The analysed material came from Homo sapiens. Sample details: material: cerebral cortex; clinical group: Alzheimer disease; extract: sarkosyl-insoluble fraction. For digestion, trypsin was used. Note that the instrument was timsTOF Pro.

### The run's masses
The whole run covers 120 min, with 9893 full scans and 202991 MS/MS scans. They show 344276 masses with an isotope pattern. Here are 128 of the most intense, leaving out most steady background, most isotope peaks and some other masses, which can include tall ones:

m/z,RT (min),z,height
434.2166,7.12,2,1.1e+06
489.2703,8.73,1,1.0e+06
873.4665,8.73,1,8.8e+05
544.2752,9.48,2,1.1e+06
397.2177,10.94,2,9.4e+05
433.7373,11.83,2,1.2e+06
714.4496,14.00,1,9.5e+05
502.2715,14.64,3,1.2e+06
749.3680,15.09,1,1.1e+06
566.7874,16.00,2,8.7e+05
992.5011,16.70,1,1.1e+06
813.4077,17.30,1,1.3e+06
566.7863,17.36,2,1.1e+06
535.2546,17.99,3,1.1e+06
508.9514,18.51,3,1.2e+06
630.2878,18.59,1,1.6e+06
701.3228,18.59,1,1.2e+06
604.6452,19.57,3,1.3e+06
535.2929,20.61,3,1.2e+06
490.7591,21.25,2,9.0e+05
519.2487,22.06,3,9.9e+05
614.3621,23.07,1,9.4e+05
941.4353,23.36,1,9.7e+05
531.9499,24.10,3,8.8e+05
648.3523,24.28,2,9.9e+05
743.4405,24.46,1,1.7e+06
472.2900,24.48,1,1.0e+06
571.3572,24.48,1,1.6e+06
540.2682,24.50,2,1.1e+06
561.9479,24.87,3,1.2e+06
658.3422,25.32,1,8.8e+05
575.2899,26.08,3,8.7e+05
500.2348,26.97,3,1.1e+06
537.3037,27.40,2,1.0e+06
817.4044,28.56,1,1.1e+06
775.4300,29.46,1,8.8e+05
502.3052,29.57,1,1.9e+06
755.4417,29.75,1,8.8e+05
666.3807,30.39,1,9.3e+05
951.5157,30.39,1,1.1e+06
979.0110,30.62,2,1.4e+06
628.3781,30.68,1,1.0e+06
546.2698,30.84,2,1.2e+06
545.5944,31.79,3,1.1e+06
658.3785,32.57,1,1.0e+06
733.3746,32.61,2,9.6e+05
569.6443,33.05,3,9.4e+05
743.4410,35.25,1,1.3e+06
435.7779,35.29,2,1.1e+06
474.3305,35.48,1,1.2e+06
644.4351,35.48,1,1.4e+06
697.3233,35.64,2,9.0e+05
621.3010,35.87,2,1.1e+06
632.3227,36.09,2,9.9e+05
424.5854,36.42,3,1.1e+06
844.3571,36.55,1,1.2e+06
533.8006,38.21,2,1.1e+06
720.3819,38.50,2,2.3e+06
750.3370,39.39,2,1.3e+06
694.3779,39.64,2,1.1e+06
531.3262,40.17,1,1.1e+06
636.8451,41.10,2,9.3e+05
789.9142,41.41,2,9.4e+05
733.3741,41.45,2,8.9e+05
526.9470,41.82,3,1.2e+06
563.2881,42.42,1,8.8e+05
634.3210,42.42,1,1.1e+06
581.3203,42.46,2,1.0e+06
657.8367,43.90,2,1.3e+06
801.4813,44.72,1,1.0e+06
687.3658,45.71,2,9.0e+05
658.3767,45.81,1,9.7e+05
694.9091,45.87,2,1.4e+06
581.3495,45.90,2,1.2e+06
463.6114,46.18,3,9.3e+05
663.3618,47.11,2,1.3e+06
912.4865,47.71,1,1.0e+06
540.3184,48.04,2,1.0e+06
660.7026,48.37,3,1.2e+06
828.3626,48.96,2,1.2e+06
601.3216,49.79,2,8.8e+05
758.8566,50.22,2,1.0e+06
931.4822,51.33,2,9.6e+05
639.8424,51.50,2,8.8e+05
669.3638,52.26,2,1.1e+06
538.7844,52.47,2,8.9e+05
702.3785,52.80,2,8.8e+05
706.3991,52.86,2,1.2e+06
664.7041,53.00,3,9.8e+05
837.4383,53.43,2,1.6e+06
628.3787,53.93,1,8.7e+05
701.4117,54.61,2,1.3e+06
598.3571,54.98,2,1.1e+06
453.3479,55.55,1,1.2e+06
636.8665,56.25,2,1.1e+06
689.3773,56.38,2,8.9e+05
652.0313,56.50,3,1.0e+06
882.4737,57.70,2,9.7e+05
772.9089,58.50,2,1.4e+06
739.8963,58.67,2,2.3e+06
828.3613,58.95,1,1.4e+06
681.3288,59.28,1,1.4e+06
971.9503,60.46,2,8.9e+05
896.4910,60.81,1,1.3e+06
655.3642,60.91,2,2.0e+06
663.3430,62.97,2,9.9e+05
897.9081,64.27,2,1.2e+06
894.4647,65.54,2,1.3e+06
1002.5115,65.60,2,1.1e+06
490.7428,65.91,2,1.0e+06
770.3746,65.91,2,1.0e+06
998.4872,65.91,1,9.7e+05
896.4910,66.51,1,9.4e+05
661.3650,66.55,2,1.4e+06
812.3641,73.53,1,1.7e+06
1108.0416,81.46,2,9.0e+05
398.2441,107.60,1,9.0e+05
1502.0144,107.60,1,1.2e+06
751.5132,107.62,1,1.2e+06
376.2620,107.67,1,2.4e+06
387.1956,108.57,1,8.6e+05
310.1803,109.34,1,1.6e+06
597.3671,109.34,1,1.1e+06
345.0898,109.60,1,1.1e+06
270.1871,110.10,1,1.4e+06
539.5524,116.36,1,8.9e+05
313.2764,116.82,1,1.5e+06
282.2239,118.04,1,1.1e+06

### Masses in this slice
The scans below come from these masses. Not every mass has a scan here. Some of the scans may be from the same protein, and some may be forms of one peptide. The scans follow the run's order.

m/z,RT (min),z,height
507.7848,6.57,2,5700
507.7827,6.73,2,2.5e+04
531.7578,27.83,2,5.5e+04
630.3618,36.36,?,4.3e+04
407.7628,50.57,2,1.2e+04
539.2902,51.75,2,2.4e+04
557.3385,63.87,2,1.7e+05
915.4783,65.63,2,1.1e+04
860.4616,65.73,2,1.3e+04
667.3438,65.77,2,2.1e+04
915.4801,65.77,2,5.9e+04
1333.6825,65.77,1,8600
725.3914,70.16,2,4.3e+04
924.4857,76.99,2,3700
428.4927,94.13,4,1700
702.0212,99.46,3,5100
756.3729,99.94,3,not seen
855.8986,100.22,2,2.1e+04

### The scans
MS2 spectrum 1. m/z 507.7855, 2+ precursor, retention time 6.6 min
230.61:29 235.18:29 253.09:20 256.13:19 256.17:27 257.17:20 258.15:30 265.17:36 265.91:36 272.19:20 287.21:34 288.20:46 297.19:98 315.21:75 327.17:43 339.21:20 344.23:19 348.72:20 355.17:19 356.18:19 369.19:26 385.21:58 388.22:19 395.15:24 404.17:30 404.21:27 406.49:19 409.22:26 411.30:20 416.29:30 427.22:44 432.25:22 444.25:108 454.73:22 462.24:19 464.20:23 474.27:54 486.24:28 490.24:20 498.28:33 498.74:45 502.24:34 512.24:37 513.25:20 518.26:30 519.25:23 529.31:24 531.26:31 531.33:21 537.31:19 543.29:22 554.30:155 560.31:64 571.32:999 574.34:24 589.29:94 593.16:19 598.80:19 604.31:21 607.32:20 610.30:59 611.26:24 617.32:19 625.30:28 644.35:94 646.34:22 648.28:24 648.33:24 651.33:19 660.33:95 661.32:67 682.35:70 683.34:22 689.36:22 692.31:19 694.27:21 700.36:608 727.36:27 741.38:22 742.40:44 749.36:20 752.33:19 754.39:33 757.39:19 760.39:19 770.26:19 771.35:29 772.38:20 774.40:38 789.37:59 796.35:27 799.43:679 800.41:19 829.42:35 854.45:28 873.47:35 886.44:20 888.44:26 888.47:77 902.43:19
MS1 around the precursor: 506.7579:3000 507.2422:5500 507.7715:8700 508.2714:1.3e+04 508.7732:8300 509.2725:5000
Identified fragments:
mz,ion
288.20,y2
474.27,y4
571.32,y5
700.36,y6
799.43,y7
315.21,b3
444.25,b4
727.36,b7
554.30,y5-NH3
682.35,y6-H2O
683.34,y6-NH3
297.19,b3-H2O
427.22,b4-NH3
287.21,a3
Top hit: SKVEPGELR
Probability correct: 0.99
Other contenders: none
Protein: Hyaluronan and proteoglycan link protein 2 (HAPLN2, Q9GZV7)

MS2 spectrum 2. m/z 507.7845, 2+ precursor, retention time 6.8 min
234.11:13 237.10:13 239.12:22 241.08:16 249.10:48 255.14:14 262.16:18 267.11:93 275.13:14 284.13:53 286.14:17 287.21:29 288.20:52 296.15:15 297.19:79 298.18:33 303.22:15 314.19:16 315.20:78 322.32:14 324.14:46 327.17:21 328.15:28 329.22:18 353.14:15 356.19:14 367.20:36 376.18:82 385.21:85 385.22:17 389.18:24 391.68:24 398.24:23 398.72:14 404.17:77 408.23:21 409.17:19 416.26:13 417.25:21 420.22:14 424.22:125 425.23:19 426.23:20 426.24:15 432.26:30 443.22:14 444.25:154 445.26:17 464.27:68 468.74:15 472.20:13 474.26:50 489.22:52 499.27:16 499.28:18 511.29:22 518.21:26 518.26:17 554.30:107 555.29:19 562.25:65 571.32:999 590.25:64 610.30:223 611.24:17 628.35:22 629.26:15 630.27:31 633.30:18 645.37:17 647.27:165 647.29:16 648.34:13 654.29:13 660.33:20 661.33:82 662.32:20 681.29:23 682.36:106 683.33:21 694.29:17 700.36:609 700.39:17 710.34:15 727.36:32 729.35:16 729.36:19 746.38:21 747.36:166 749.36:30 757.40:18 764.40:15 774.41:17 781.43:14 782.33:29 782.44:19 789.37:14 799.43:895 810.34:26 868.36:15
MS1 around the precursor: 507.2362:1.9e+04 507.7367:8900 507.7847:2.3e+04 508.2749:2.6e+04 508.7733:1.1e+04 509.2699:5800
Same precursor as scan 1 and at about the same time. Shared peaks include scan 1's b3, b4, b7, y2, y4, y5, y6 and y7.
Identified fragments:
mz,ion
288.20,y2
417.25,y3
474.26,y4
571.32,y5
700.36,y6
799.43,y7
464.27,y8 2+
315.20,b3
444.25,b4
727.36,b7
554.30,y5-NH3
682.36,y6-H2O
683.33,y6-NH3
781.43,y7-H2O
297.19,b3-H2O
298.18,b3-NH3
426.24,b4-H2O
710.34,b7-NH3
287.21,a3
499.27,precursor-NH3 2+
284.13,EPG internal
Top hit: SKVEPGELR
Probability correct: 0.99
Other contenders: none
Protein: Hyaluronan and proteoglycan link protein 2 (HAPLN2, Q9GZV7)

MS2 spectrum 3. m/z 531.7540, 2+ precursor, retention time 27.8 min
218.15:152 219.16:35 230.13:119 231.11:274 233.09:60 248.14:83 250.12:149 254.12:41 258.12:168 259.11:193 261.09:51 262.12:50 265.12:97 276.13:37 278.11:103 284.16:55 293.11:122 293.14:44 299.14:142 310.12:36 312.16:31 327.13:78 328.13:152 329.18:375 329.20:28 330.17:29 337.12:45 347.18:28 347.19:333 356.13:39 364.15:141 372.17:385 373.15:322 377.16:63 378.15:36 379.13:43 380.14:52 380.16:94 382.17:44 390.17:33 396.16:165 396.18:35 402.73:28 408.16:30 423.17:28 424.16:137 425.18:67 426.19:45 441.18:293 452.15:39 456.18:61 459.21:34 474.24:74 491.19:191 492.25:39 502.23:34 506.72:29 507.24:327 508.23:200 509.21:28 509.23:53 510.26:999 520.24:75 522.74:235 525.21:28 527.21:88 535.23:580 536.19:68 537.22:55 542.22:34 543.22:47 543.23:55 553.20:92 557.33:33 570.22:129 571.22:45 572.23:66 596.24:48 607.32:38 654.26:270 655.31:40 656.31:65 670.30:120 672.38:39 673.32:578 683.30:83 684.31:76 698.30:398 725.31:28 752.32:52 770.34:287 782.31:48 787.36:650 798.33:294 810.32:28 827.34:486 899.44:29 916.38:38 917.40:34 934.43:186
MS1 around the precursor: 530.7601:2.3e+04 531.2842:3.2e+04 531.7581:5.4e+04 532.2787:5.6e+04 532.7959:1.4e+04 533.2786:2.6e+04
Identified fragments:
mz,ion
218.15,y2
347.19,y3
510.26,y4
673.32,y5
787.36,y6
934.43,y7
276.13,b2
390.17,b3
916.38,b7
329.18,y3-H2O
330.17,y3-NH3
492.25,y4-H2O
655.31,y5-H2O
770.34,y6-NH3
917.40,y7-NH3
459.21,y7-NH3 2+
258.12,b2-H2O
259.11,b2-NH3
372.17,b3-H2O
373.15,b3-NH3
535.23,b4-H2O
698.30,b5-H2O
827.34,b6-H2O
248.14,a2
522.74,precursor-H2O 2+
250.12,NY-CO internal
262.12,FN internal
265.12,YE-CO internal
278.11,NY internal
293.11,YE internal
299.14,YY-CO internal
327.13,YY internal
364.15,YEA internal
425.18,FNY internal
441.18,NYY internal
456.18,YYE internal
527.21,YYEA internal
570.22,NYYE internal
Top hit: QFNYYEAK
Probability correct: 0.99
Other contenders: none
Protein: Hyaluronan and proteoglycan link protein 2 (HAPLN2, Q9GZV7)

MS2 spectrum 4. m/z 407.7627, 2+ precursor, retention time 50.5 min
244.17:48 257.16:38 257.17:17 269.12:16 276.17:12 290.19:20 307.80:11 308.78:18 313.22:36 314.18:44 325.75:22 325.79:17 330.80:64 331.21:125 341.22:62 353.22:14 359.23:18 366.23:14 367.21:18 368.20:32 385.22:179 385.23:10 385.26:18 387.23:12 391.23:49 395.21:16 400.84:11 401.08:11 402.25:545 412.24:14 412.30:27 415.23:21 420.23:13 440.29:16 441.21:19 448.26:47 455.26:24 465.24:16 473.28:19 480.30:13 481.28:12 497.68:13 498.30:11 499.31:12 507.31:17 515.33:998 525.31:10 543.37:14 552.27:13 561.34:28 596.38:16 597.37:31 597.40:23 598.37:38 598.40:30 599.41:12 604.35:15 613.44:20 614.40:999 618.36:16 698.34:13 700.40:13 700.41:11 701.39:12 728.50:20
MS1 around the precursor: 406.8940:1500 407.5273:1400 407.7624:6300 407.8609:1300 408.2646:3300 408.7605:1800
Identified fragments:
mz,ion
331.21,y3
402.25,y4
515.33,y5
614.40,y6
257.16,y2-NH3
314.18,y3-NH3
385.22,y4-NH3
498.30,y5-NH3
597.37,y6-NH3
341.22,VIAG internal
Top hit: SLVIAGVR
Probability correct: 0.99
Other contenders: none
Protein: Hyaluronan and proteoglycan link protein 2 (HAPLN2, Q9GZV7)

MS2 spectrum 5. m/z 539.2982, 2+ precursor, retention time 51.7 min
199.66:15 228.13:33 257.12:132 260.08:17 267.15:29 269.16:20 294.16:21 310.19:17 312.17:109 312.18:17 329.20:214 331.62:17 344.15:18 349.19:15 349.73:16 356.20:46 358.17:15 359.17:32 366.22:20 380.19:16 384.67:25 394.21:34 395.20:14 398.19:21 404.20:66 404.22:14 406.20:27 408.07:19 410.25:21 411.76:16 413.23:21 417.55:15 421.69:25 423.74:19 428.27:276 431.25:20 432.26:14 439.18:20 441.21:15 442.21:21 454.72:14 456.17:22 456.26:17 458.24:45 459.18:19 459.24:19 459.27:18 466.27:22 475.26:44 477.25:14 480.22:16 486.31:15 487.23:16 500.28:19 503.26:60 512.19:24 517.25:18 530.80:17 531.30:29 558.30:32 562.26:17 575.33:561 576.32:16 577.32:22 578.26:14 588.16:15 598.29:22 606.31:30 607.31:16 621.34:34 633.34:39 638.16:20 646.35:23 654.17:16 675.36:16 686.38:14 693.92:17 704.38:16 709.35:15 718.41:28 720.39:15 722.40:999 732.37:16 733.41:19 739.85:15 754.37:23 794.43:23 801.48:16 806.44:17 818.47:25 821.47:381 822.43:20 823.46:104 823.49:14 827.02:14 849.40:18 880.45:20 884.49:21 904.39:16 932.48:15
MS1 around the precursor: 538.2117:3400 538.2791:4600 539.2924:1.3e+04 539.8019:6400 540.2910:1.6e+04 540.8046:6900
Identified fragments:
mz,ion
329.20,y3
428.27,y4
575.33,y5
722.40,y6
821.47,y7
475.26,y8 2+
257.12,b3
356.20,b4
503.26,b5
312.17,y3-NH3
558.30,y5-NH3
732.37,b7-NH3
394.21,VFF internal
Top hit: AGQVFFVPGR
Probability correct: 0.99
Other contenders: none
Protein: Hyaluronan and proteoglycan link protein 2 (HAPLN2, Q9GZV7)

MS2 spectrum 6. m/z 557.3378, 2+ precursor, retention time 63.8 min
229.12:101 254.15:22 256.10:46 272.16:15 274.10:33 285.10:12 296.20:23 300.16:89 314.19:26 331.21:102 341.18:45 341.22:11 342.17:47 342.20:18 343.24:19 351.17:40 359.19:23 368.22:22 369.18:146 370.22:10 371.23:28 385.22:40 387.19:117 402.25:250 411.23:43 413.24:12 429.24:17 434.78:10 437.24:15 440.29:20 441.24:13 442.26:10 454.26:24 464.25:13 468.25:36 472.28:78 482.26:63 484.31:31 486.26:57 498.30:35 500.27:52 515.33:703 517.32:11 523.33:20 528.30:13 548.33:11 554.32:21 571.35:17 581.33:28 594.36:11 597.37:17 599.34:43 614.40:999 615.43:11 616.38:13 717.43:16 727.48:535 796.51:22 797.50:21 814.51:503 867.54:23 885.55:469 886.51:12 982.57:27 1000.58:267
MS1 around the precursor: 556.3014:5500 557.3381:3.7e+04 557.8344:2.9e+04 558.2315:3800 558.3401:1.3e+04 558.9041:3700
Against scan 4, this peptide measures about 299.15 Da heavier. Shared peaks include that scan's y3, y4, y5 and y6.
Identified fragments:
mz,ion
331.21,y3
402.25,y4
515.33,y5
614.40,y6
727.48,y7
814.51,y8
885.55,y9
1000.58,y10
229.12,b2
300.16,b3
387.19,b4
500.27,b5
599.34,b6
314.19,y3-NH3
385.22,y4-NH3
498.30,y5-NH3
597.37,y6-NH3
796.51,y8-H2O
797.50,y8-NH3
867.54,y9-H2O
982.57,y10-H2O
369.18,b4-H2O
482.26,b5-H2O
581.33,b6-H2O
272.16,a3
359.19,a4
472.28,a5
571.35,a6
548.33,precursor-H2O 2+
256.10,DAS-H2O internal
274.10,DAS internal
371.23,ASLV internal
Top hit: LDASLVIAGVR
Probability correct: 0.99
Other contenders: none
Protein: Hyaluronan and proteoglycan link protein 2 (HAPLN2, Q9GZV7)

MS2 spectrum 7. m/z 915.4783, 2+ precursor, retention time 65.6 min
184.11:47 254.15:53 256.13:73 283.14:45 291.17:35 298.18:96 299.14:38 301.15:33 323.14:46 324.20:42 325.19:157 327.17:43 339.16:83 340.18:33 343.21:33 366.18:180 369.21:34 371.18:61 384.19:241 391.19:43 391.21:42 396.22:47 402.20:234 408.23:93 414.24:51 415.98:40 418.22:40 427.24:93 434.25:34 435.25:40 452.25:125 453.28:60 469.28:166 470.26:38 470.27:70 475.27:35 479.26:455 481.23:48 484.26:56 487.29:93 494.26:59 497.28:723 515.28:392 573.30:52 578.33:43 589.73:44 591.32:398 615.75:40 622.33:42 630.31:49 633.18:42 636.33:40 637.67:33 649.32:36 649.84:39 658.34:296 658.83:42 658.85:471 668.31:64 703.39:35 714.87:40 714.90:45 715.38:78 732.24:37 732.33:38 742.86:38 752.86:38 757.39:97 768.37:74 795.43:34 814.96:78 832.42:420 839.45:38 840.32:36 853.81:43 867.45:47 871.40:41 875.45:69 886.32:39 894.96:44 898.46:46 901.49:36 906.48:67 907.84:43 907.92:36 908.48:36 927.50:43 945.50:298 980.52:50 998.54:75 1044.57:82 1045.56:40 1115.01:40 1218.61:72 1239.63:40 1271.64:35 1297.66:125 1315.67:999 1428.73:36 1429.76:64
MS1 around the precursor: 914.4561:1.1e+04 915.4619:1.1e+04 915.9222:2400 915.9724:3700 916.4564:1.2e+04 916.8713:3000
Identified fragments:
mz,ion
494.26,y4
591.32,y5
832.42,y8
945.50,y9
1044.57,y10
1218.61,y11
1315.67,y12
658.34,y12 2+
1428.73,y13
714.87,y13 2+
301.15,b4
402.20,b5
515.28,b6
998.54,b10
1239.63,b13
573.30,y5-H2O
757.39,y7-H2O
927.50,y9-H2O
1297.66,y12-H2O
649.32,y12-H2O 2+
649.84,y12-NH3 2+
283.14,b4-H2O
384.19,b5-H2O
497.28,b6-H2O
768.37,b8-H2O
867.45,b9-H2O
980.52,b10-H2O
487.29,a6
906.48,precursor-H2O 2+
254.15,LGT[-18.0106] internal
339.16,GT[-18.0106]TP internal
484.26,LPC[+71.0371]V internal
658.85,y12 2+ iso1
Top hit: GATATLPC[+71.0371]VLGT[-18.0106]TPPSYK
Probability correct: 0.45
Other contenders: GATATLPC[+71.0371]VLGTT[-18.0106]PPSYK (0.45)
These differ only in where the modification sits.
Protein: Hyaluronan and proteoglycan link protein 2 (HAPLN2, Q9GZV7)

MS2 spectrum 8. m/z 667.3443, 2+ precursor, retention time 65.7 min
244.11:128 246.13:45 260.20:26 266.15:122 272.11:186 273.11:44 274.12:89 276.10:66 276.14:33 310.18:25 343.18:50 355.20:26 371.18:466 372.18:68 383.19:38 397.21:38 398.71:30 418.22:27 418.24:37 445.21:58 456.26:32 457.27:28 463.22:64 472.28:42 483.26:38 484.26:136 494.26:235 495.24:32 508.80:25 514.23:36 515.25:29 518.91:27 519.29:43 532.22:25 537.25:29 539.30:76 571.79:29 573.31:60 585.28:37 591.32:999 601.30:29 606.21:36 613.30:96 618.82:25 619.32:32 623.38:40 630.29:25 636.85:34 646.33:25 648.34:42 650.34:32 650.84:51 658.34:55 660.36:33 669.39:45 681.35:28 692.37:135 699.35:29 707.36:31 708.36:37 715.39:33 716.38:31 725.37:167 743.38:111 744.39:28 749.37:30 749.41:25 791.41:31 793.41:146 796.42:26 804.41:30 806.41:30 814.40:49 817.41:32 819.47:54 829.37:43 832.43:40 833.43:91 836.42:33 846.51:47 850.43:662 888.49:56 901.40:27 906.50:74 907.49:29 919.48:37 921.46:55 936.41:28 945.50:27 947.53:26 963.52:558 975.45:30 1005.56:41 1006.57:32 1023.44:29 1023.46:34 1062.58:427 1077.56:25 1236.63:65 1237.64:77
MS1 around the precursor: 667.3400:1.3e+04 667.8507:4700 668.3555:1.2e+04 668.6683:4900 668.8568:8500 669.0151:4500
Identified fragments:
mz,ion
310.18,y2
397.21,y3
494.26,y4
591.32,y5
692.37,y6
793.41,y7
850.43,y8
963.52,y9
1062.58,y10
1236.63,y11
618.82,y11 2+
272.11,b2
371.18,b3
484.26,b4
743.38,b7
573.31,y5-H2O
832.43,y8-H2O
945.50,y9-H2O
725.37,b7-H2O
919.48,b9-H2O
244.11,a2
343.18,a3
715.39,a7
658.34,precursor-H2O 2+
246.13,C[+71.0371]V-CO internal
274.12,C[+71.0371]V internal
445.21,PPSY internal
619.32,y11 2+ iso1
1237.64,y11 iso1
Top hit: PC[+71.0371]VLGTTPPSYK
Probability correct: 0.99
Other contenders: none
Protein: Hyaluronan and proteoglycan link protein 2 (HAPLN2, Q9GZV7)

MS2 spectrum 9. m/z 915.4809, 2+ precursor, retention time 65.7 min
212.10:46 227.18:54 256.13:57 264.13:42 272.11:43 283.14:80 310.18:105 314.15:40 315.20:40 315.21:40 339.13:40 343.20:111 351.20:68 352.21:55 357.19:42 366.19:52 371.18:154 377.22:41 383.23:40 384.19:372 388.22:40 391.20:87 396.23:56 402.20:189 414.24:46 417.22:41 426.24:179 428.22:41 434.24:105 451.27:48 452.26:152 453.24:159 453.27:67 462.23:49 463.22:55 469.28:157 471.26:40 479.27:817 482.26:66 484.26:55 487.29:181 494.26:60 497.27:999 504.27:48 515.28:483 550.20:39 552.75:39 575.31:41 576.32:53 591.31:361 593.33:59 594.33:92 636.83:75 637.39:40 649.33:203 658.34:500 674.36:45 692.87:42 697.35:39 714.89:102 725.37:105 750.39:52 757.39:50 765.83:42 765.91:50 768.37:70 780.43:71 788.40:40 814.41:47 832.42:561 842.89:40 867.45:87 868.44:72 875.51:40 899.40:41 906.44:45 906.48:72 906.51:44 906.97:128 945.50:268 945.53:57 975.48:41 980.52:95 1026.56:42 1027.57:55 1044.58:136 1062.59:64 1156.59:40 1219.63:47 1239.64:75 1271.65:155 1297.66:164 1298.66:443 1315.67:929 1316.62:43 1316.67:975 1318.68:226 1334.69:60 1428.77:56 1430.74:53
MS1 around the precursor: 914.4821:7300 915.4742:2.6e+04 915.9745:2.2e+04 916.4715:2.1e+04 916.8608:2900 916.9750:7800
Compared with scan 8, the neutral mass is about 496.27 Da heavier. The two peak together, so the shorter may have broken off the longer in the ion source. Recurring here: that scan's y2, y4 and y5. Shifted by that mass: scan 8's b7 to 1239.64 (b13 here).
Identified fragments:
mz,ion
310.18,y2
494.26,y4
591.31,y5
674.36,y6
832.42,y8
945.50,y9
1044.58,y10
1315.67,y12
658.34,y12 2+
1428.77,y13
714.89,y13 2+
402.20,b5
515.28,b6
1156.59,b12
1239.64,b13
757.39,y7-H2O
814.41,y8-H2O
1026.56,y10-H2O
1297.66,y12-H2O
1298.66,y12-NH3
649.33,y12-H2O 2+
212.10,b3-H2O
283.14,b4-H2O
384.19,b5-H2O
497.27,b6-H2O
594.33,b7-H2O
768.37,b8-H2O
867.45,b9-H2O
980.52,b10-H2O
1318.68,b14-H2O
487.29,a6
906.48,precursor-H2O 2+
906.97,precursor-NH3 2+
371.18,PC[+71.0371]V internal
383.23,ATLP internal
484.26,LPC[+71.0371]V internal
1316.67,y12 iso1
Top hit: GATATLPC[+71.0371]VLGTT[-18.0106]PPSYK
Probability correct: 0.75
Other contenders: GATATLPC[+71.0371]VLGT[-18.0106]TPPSYK (0.10)
These differ only in where the modification sits.
Protein: Hyaluronan and proteoglycan link protein 2 (HAPLN2, Q9GZV7)

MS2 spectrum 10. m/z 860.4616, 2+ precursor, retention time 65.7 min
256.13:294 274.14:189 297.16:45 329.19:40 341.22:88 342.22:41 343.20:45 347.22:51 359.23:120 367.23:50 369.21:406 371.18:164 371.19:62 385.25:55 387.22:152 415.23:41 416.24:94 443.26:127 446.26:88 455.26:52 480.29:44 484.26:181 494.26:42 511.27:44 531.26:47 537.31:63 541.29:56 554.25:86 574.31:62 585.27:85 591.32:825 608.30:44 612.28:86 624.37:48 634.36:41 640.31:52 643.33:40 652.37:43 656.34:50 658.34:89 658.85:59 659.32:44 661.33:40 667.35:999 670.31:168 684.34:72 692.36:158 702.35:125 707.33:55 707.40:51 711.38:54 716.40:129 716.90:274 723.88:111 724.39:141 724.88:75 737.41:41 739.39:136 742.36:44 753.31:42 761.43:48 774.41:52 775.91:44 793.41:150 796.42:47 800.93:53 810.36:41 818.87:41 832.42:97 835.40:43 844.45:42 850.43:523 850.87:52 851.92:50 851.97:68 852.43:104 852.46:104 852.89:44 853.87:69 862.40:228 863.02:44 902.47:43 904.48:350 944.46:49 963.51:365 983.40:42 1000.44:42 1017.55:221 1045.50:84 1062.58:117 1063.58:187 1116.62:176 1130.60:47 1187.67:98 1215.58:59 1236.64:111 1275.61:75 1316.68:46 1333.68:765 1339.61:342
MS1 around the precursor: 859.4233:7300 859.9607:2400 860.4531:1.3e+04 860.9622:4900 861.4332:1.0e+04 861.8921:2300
Relative to scan 8, the neutral mass is about 386.23 Da heavier. Recurring here: that scan's y4, y5, y6, y7, y8, y9, y10 and y11.
Identified fragments:
mz,ion
494.26,y4
591.32,y5
692.36,y6
793.41,y7
850.43,y8
963.51,y9
1062.58,y10
1236.64,y11
1333.68,y12
667.35,y12 2+
723.88,y13 2+
774.41,y14 2+
274.14,b3
387.22,b4
832.42,y8-H2O
658.34,y12-H2O 2+
800.93,y15-H2O 2+
256.13,b3-H2O
369.21,b4-H2O
640.31,b6-H2O
739.39,b7-H2O
852.46,b8-H2O
359.23,a4
371.18,PC[+71.0371]V internal
484.26,LPC[+71.0371]V internal
724.39,y13 2+ iso1
Top hit: TATLPC[+71.0371]VLGTTPPSYK
Probability correct: 0.99
Other contenders: none
Protein: Hyaluronan and proteoglycan link protein 2 (HAPLN2, Q9GZV7)

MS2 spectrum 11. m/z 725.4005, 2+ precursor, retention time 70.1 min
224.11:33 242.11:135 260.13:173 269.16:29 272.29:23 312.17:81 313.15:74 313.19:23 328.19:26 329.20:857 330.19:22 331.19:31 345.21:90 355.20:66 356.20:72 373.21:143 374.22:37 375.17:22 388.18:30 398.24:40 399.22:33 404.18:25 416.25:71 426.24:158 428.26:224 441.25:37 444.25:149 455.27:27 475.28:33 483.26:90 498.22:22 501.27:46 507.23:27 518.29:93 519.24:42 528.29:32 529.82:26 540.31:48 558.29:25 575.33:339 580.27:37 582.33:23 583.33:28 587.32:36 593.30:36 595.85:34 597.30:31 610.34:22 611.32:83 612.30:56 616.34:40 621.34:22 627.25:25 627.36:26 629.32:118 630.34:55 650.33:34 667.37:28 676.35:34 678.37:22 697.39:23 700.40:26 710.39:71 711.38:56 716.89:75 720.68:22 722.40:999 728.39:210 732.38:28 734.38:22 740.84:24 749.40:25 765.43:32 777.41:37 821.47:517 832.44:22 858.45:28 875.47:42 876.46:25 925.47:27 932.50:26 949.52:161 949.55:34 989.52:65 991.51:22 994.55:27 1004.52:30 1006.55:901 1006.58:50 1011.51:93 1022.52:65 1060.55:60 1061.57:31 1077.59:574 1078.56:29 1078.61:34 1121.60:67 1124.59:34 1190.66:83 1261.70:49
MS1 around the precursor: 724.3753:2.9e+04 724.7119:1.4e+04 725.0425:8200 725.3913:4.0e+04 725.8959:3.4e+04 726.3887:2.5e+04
Relative to scan 5, the neutral mass is about 372.20 Da heavier. The peaks in common include scan 5's y3, y4, y5, y6 and y7. Shifted by that mass: scan 5's b3 to 629.32 (b7 here), b4 to 728.39 (b8 here), b5 to 875.47 (b9 here).
Identified fragments:
mz,ion
329.20,y3
428.26,y4
575.33,y5
722.40,y6
821.47,y7
949.52,y8
1006.55,y9
1077.59,y10
1190.66,y11
595.85,y11 2+
1261.70,y12
260.13,b3
373.21,b4
444.25,b5
501.27,b6
629.32,b7
728.39,b8
875.47,b9
1022.52,b10
1121.60,b11
312.17,y3-NH3
558.29,y5-NH3
932.50,y8-NH3
989.52,y9-NH3
1060.55,y10-NH3
587.32,y11-NH3 2+
242.11,b3-H2O
355.20,b4-H2O
426.24,b5-H2O
483.26,b6-H2O
611.32,b7-H2O
612.30,b7-NH3
710.39,b8-H2O
711.38,b8-NH3
858.45,b9-NH3
1004.52,b10-H2O
345.21,a4
416.25,a5
700.40,a8
716.89,precursor-NH3 2+
313.19,ALAG internal
Top hit: TSALAGQVFFVPGR
Probability correct: 0.99
Other contenders: none
Protein: Hyaluronan and proteoglycan link protein 2 (HAPLN2, Q9GZV7)

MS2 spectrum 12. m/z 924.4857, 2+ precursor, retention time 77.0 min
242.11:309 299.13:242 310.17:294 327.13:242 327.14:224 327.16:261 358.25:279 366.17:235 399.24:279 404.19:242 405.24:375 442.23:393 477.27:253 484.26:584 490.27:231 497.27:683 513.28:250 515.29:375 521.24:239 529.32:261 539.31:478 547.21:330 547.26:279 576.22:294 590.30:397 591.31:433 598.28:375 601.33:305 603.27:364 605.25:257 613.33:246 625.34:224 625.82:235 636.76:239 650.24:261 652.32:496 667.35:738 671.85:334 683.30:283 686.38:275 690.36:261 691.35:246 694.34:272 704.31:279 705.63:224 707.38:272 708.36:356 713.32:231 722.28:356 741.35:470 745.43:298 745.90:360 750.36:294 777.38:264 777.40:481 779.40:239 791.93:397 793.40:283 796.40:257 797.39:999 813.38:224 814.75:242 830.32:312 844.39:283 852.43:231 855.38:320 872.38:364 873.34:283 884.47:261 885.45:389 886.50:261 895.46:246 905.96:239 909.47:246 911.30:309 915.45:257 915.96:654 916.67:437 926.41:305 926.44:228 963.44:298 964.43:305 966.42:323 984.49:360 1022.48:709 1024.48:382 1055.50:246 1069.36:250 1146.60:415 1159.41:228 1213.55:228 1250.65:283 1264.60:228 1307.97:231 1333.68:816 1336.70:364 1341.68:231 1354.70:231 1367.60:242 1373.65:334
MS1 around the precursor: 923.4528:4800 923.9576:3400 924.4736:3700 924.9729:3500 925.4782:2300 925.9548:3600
Compared with scan 10, the neutral mass is about 128.05 Da heavier. Recurring here: that scan's y5, y7, y12 and y12 2+.
Identified fragments:
mz,ion
310.17,y2
591.31,y5
793.40,y7
1333.68,y12
667.35,y12 2+
515.29,b6
885.45,b9
1354.70,b14
497.27,b6-H2O
1336.70,b14-H2O
915.96,precursor-NH3 2+
Top hit: GATATLPC[+71.0371]VLGTTPPSYK
Probability correct: 0.90
Other contenders: none
Protein: Hyaluronan and proteoglycan link protein 2 (HAPLN2, Q9GZV7)

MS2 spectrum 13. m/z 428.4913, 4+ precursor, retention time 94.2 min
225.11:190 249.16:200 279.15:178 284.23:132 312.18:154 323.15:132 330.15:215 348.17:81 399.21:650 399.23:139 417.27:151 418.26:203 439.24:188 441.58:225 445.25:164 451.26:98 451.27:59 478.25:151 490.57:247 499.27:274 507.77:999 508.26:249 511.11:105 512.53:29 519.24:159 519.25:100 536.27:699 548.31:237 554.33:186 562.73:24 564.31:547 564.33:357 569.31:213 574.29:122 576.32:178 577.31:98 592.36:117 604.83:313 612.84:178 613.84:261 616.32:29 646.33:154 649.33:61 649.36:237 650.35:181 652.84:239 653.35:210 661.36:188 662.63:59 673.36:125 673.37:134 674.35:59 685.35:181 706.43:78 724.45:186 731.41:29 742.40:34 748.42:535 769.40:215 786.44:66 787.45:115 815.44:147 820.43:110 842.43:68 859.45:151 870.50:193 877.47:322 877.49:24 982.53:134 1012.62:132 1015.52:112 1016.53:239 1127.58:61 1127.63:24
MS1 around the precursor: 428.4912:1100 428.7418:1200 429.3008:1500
Identified fragments:
mz,ion
312.18,y2
399.21,y3
536.27,y4
649.36,y5
748.42,y6
877.47,y7
439.24,y7 2+
507.77,y8 2+
564.31,y9 2+
612.84,y10 2+
661.36,y11 2+
519.24,y4-NH3
731.41,y6-NH3
859.45,y7-H2O
652.84,y11-NH3 2+
249.16,a2
576.32,PIHEV internal
Top hit: YLLPPIHEVIHSHR
Probability correct: 0.99
Other contenders: none
Protein: Hyaluronan and proteoglycan link protein 2 (HAPLN2, Q9GZV7)

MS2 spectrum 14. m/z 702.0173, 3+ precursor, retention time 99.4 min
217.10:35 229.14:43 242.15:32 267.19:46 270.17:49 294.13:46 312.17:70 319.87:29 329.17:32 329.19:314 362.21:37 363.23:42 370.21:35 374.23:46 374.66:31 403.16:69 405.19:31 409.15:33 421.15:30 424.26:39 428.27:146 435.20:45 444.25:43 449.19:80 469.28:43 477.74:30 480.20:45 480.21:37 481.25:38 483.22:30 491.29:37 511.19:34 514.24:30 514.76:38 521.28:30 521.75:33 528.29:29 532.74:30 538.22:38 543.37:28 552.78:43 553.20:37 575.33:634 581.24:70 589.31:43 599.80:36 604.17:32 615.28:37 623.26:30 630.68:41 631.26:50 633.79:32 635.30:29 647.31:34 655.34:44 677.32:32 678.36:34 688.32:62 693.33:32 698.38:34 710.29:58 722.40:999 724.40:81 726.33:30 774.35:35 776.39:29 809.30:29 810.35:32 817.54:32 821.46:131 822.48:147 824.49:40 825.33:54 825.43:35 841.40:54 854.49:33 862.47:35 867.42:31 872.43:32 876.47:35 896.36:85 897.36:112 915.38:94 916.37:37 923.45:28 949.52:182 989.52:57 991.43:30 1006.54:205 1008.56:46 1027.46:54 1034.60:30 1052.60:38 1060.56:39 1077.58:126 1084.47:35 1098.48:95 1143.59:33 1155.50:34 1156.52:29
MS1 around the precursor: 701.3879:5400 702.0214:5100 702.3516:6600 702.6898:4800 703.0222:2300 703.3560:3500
Against scan 11, this peptide measures about 654.24 Da heavier. The peaks in common include scan 11's y3, y4, y5, y6, y7, y8, y9 and y10. Shifted by that mass: scan 11's b4 to 1027.46 (b9 here), b5 to 1098.48 (b10 here), b6 to 1155.50 (b11 here).
Identified fragments:
mz,ion
329.19,y3
428.27,y4
575.33,y5
722.40,y6
821.46,y7
949.52,y8
1006.54,y9
1077.58,y10
1027.46,b9
1098.48,b10
1155.50,b11
312.17,y3-NH3
989.52,y9-NH3
1060.56,y10-NH3
825.33,b7-H2O
896.36,b8-H2O
242.15,LAG internal
Top hit: DAFC[+71.0371]FTSALAGQVFFVPGR
Probability correct: 0.90
Other contenders: none
Protein: Hyaluronan and proteoglycan link protein 2 (HAPLN2, Q9GZV7)

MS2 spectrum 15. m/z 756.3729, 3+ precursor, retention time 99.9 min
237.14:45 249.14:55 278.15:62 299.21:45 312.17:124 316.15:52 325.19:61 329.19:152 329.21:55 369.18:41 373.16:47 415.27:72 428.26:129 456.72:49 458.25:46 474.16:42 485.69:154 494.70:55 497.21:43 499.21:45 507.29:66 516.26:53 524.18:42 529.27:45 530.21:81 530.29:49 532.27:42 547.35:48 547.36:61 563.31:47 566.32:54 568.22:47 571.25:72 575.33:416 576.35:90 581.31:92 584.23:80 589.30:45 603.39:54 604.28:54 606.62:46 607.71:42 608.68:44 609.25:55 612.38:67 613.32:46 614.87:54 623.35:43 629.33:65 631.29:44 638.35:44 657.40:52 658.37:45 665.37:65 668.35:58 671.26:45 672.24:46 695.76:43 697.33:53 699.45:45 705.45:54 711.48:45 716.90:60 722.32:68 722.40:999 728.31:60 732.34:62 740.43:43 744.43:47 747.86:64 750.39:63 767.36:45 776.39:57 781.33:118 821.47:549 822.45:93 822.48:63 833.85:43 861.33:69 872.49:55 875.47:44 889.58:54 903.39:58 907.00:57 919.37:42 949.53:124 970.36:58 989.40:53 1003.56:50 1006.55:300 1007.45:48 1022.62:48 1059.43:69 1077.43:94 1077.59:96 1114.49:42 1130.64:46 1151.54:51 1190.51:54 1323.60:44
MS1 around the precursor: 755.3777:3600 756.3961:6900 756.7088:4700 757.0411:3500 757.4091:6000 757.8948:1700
Relative to scan 14, this peptide measures about 163.07 Da heavier. The peaks in common include scan 14's y3, y4, y5, y6, y7, y8, y9 and y10. Shifted by that mass: scan 14's b9 to 1190.51 (b10 here).
Identified fragments:
mz,ion
329.19,y3
428.26,y4
575.33,y5
722.40,y6
821.47,y7
949.53,y8
1006.55,y9
1077.59,y10
497.21,b4
671.26,b5
919.37,b7
1077.43,b9
1190.51,b10
312.17,y3-NH3
1059.43,b9-H2O
Top hit: YDAFC[+71.0371]FTSALAGQVFFVPGR
Probability correct: 0.99
Other contenders: none
Protein: Hyaluronan and proteoglycan link protein 2 (HAPLN2, Q9GZV7)

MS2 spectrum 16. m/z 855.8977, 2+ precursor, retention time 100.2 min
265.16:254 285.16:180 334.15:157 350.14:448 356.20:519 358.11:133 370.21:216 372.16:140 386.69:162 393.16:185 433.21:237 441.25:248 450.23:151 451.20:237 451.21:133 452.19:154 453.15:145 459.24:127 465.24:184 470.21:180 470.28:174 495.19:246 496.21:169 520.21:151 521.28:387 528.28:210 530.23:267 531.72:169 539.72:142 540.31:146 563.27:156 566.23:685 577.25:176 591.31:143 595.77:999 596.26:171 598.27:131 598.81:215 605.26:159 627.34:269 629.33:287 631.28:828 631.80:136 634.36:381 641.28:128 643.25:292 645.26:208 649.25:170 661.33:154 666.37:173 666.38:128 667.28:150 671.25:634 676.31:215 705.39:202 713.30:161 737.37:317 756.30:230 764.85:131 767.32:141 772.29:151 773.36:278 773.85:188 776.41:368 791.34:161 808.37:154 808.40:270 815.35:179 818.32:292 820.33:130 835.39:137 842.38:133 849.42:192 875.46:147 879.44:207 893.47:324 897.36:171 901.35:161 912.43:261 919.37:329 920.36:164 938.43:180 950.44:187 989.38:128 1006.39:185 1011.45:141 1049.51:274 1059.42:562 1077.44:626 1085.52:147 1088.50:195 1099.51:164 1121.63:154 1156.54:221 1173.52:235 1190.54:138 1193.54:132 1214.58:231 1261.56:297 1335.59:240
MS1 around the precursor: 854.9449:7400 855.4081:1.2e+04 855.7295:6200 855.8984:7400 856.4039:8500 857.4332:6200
Compared with scan 15, the neutral mass is about 556.32 Da lighter. Recurring here: scan 15's b5, b7 and b9. Shifted by that mass: scan 15's y9 to 450.23 (y4 here), y10 to 521.28 (y5 here).
Identified fragments:
mz,ion
265.16,y2
450.23,y4
521.28,y5
634.36,y6
705.39,y7
893.47,y9
1214.58,y11
350.14,b3
671.25,b5
818.32,b6
919.37,b7
1006.39,b8
1077.44,b9
1190.54,b10
1261.56,b11
433.21,y4-NH3
875.46,y9-H2O
901.35,b7-H2O
1059.42,b9-H2O
643.25,a5
356.20,AGQV internal
370.21,LAGQ internal
393.16,AFC[+71.0371] internal
Top hit: YDAFC[+71.0371]FTSALAGQVF
Probability correct: 0.99
Other contenders: none
Protein: Hyaluronan and proteoglycan link protein 2 (HAPLN2, Q9GZV7)

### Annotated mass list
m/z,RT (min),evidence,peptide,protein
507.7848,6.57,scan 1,SKVEPGELR,HAPLN2
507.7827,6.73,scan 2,SKVEPGELR,HAPLN2
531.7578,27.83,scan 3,QFNYYEAK,HAPLN2
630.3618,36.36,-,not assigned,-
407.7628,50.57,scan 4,SLVIAGVR,HAPLN2
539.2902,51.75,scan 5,AGQVFFVPGR,HAPLN2
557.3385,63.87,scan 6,LDASLVIAGVR,HAPLN2
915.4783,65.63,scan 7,GATATLPC[+71.0371]VLGT[-18.0106]TPPSYK (site uncertain),HAPLN2
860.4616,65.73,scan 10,TATLPC[+71.0371]VLGTTPPSYK,HAPLN2
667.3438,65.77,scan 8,PC[+71.0371]VLGTTPPSYK,HAPLN2
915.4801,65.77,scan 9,GATATLPC[+71.0371]VLGTT[-18.0106]PPSYK (site uncertain),HAPLN2
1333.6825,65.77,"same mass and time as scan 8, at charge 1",PC[+71.0371]VLGTTPPSYK,HAPLN2
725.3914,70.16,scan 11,TSALAGQVFFVPGR,HAPLN2
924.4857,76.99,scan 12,GATATLPC[+71.0371]VLGTTPPSYK,HAPLN2
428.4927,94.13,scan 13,YLLPPIHEVIHSHR,HAPLN2
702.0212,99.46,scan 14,DAFC[+71.0371]FTSALAGQVFFVPGR,HAPLN2
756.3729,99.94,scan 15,YDAFC[+71.0371]FTSALAGQVFFVPGR,HAPLN2
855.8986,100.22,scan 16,YDAFC[+71.0371]FTSALAGQVF,HAPLN2

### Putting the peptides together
- Scans 1, 2, 3, 4, 5, 6, 7, 8, 9, 10, 11, 12, 13, 14, 15 and 16: 13 peptides of Hyaluronan and proteoglycan link protein 2 (HAPLN2, Q9GZV7). These scans cover residues 36-67, 71-79, 109-119, 160-167 and 236-255 of its 340 residues.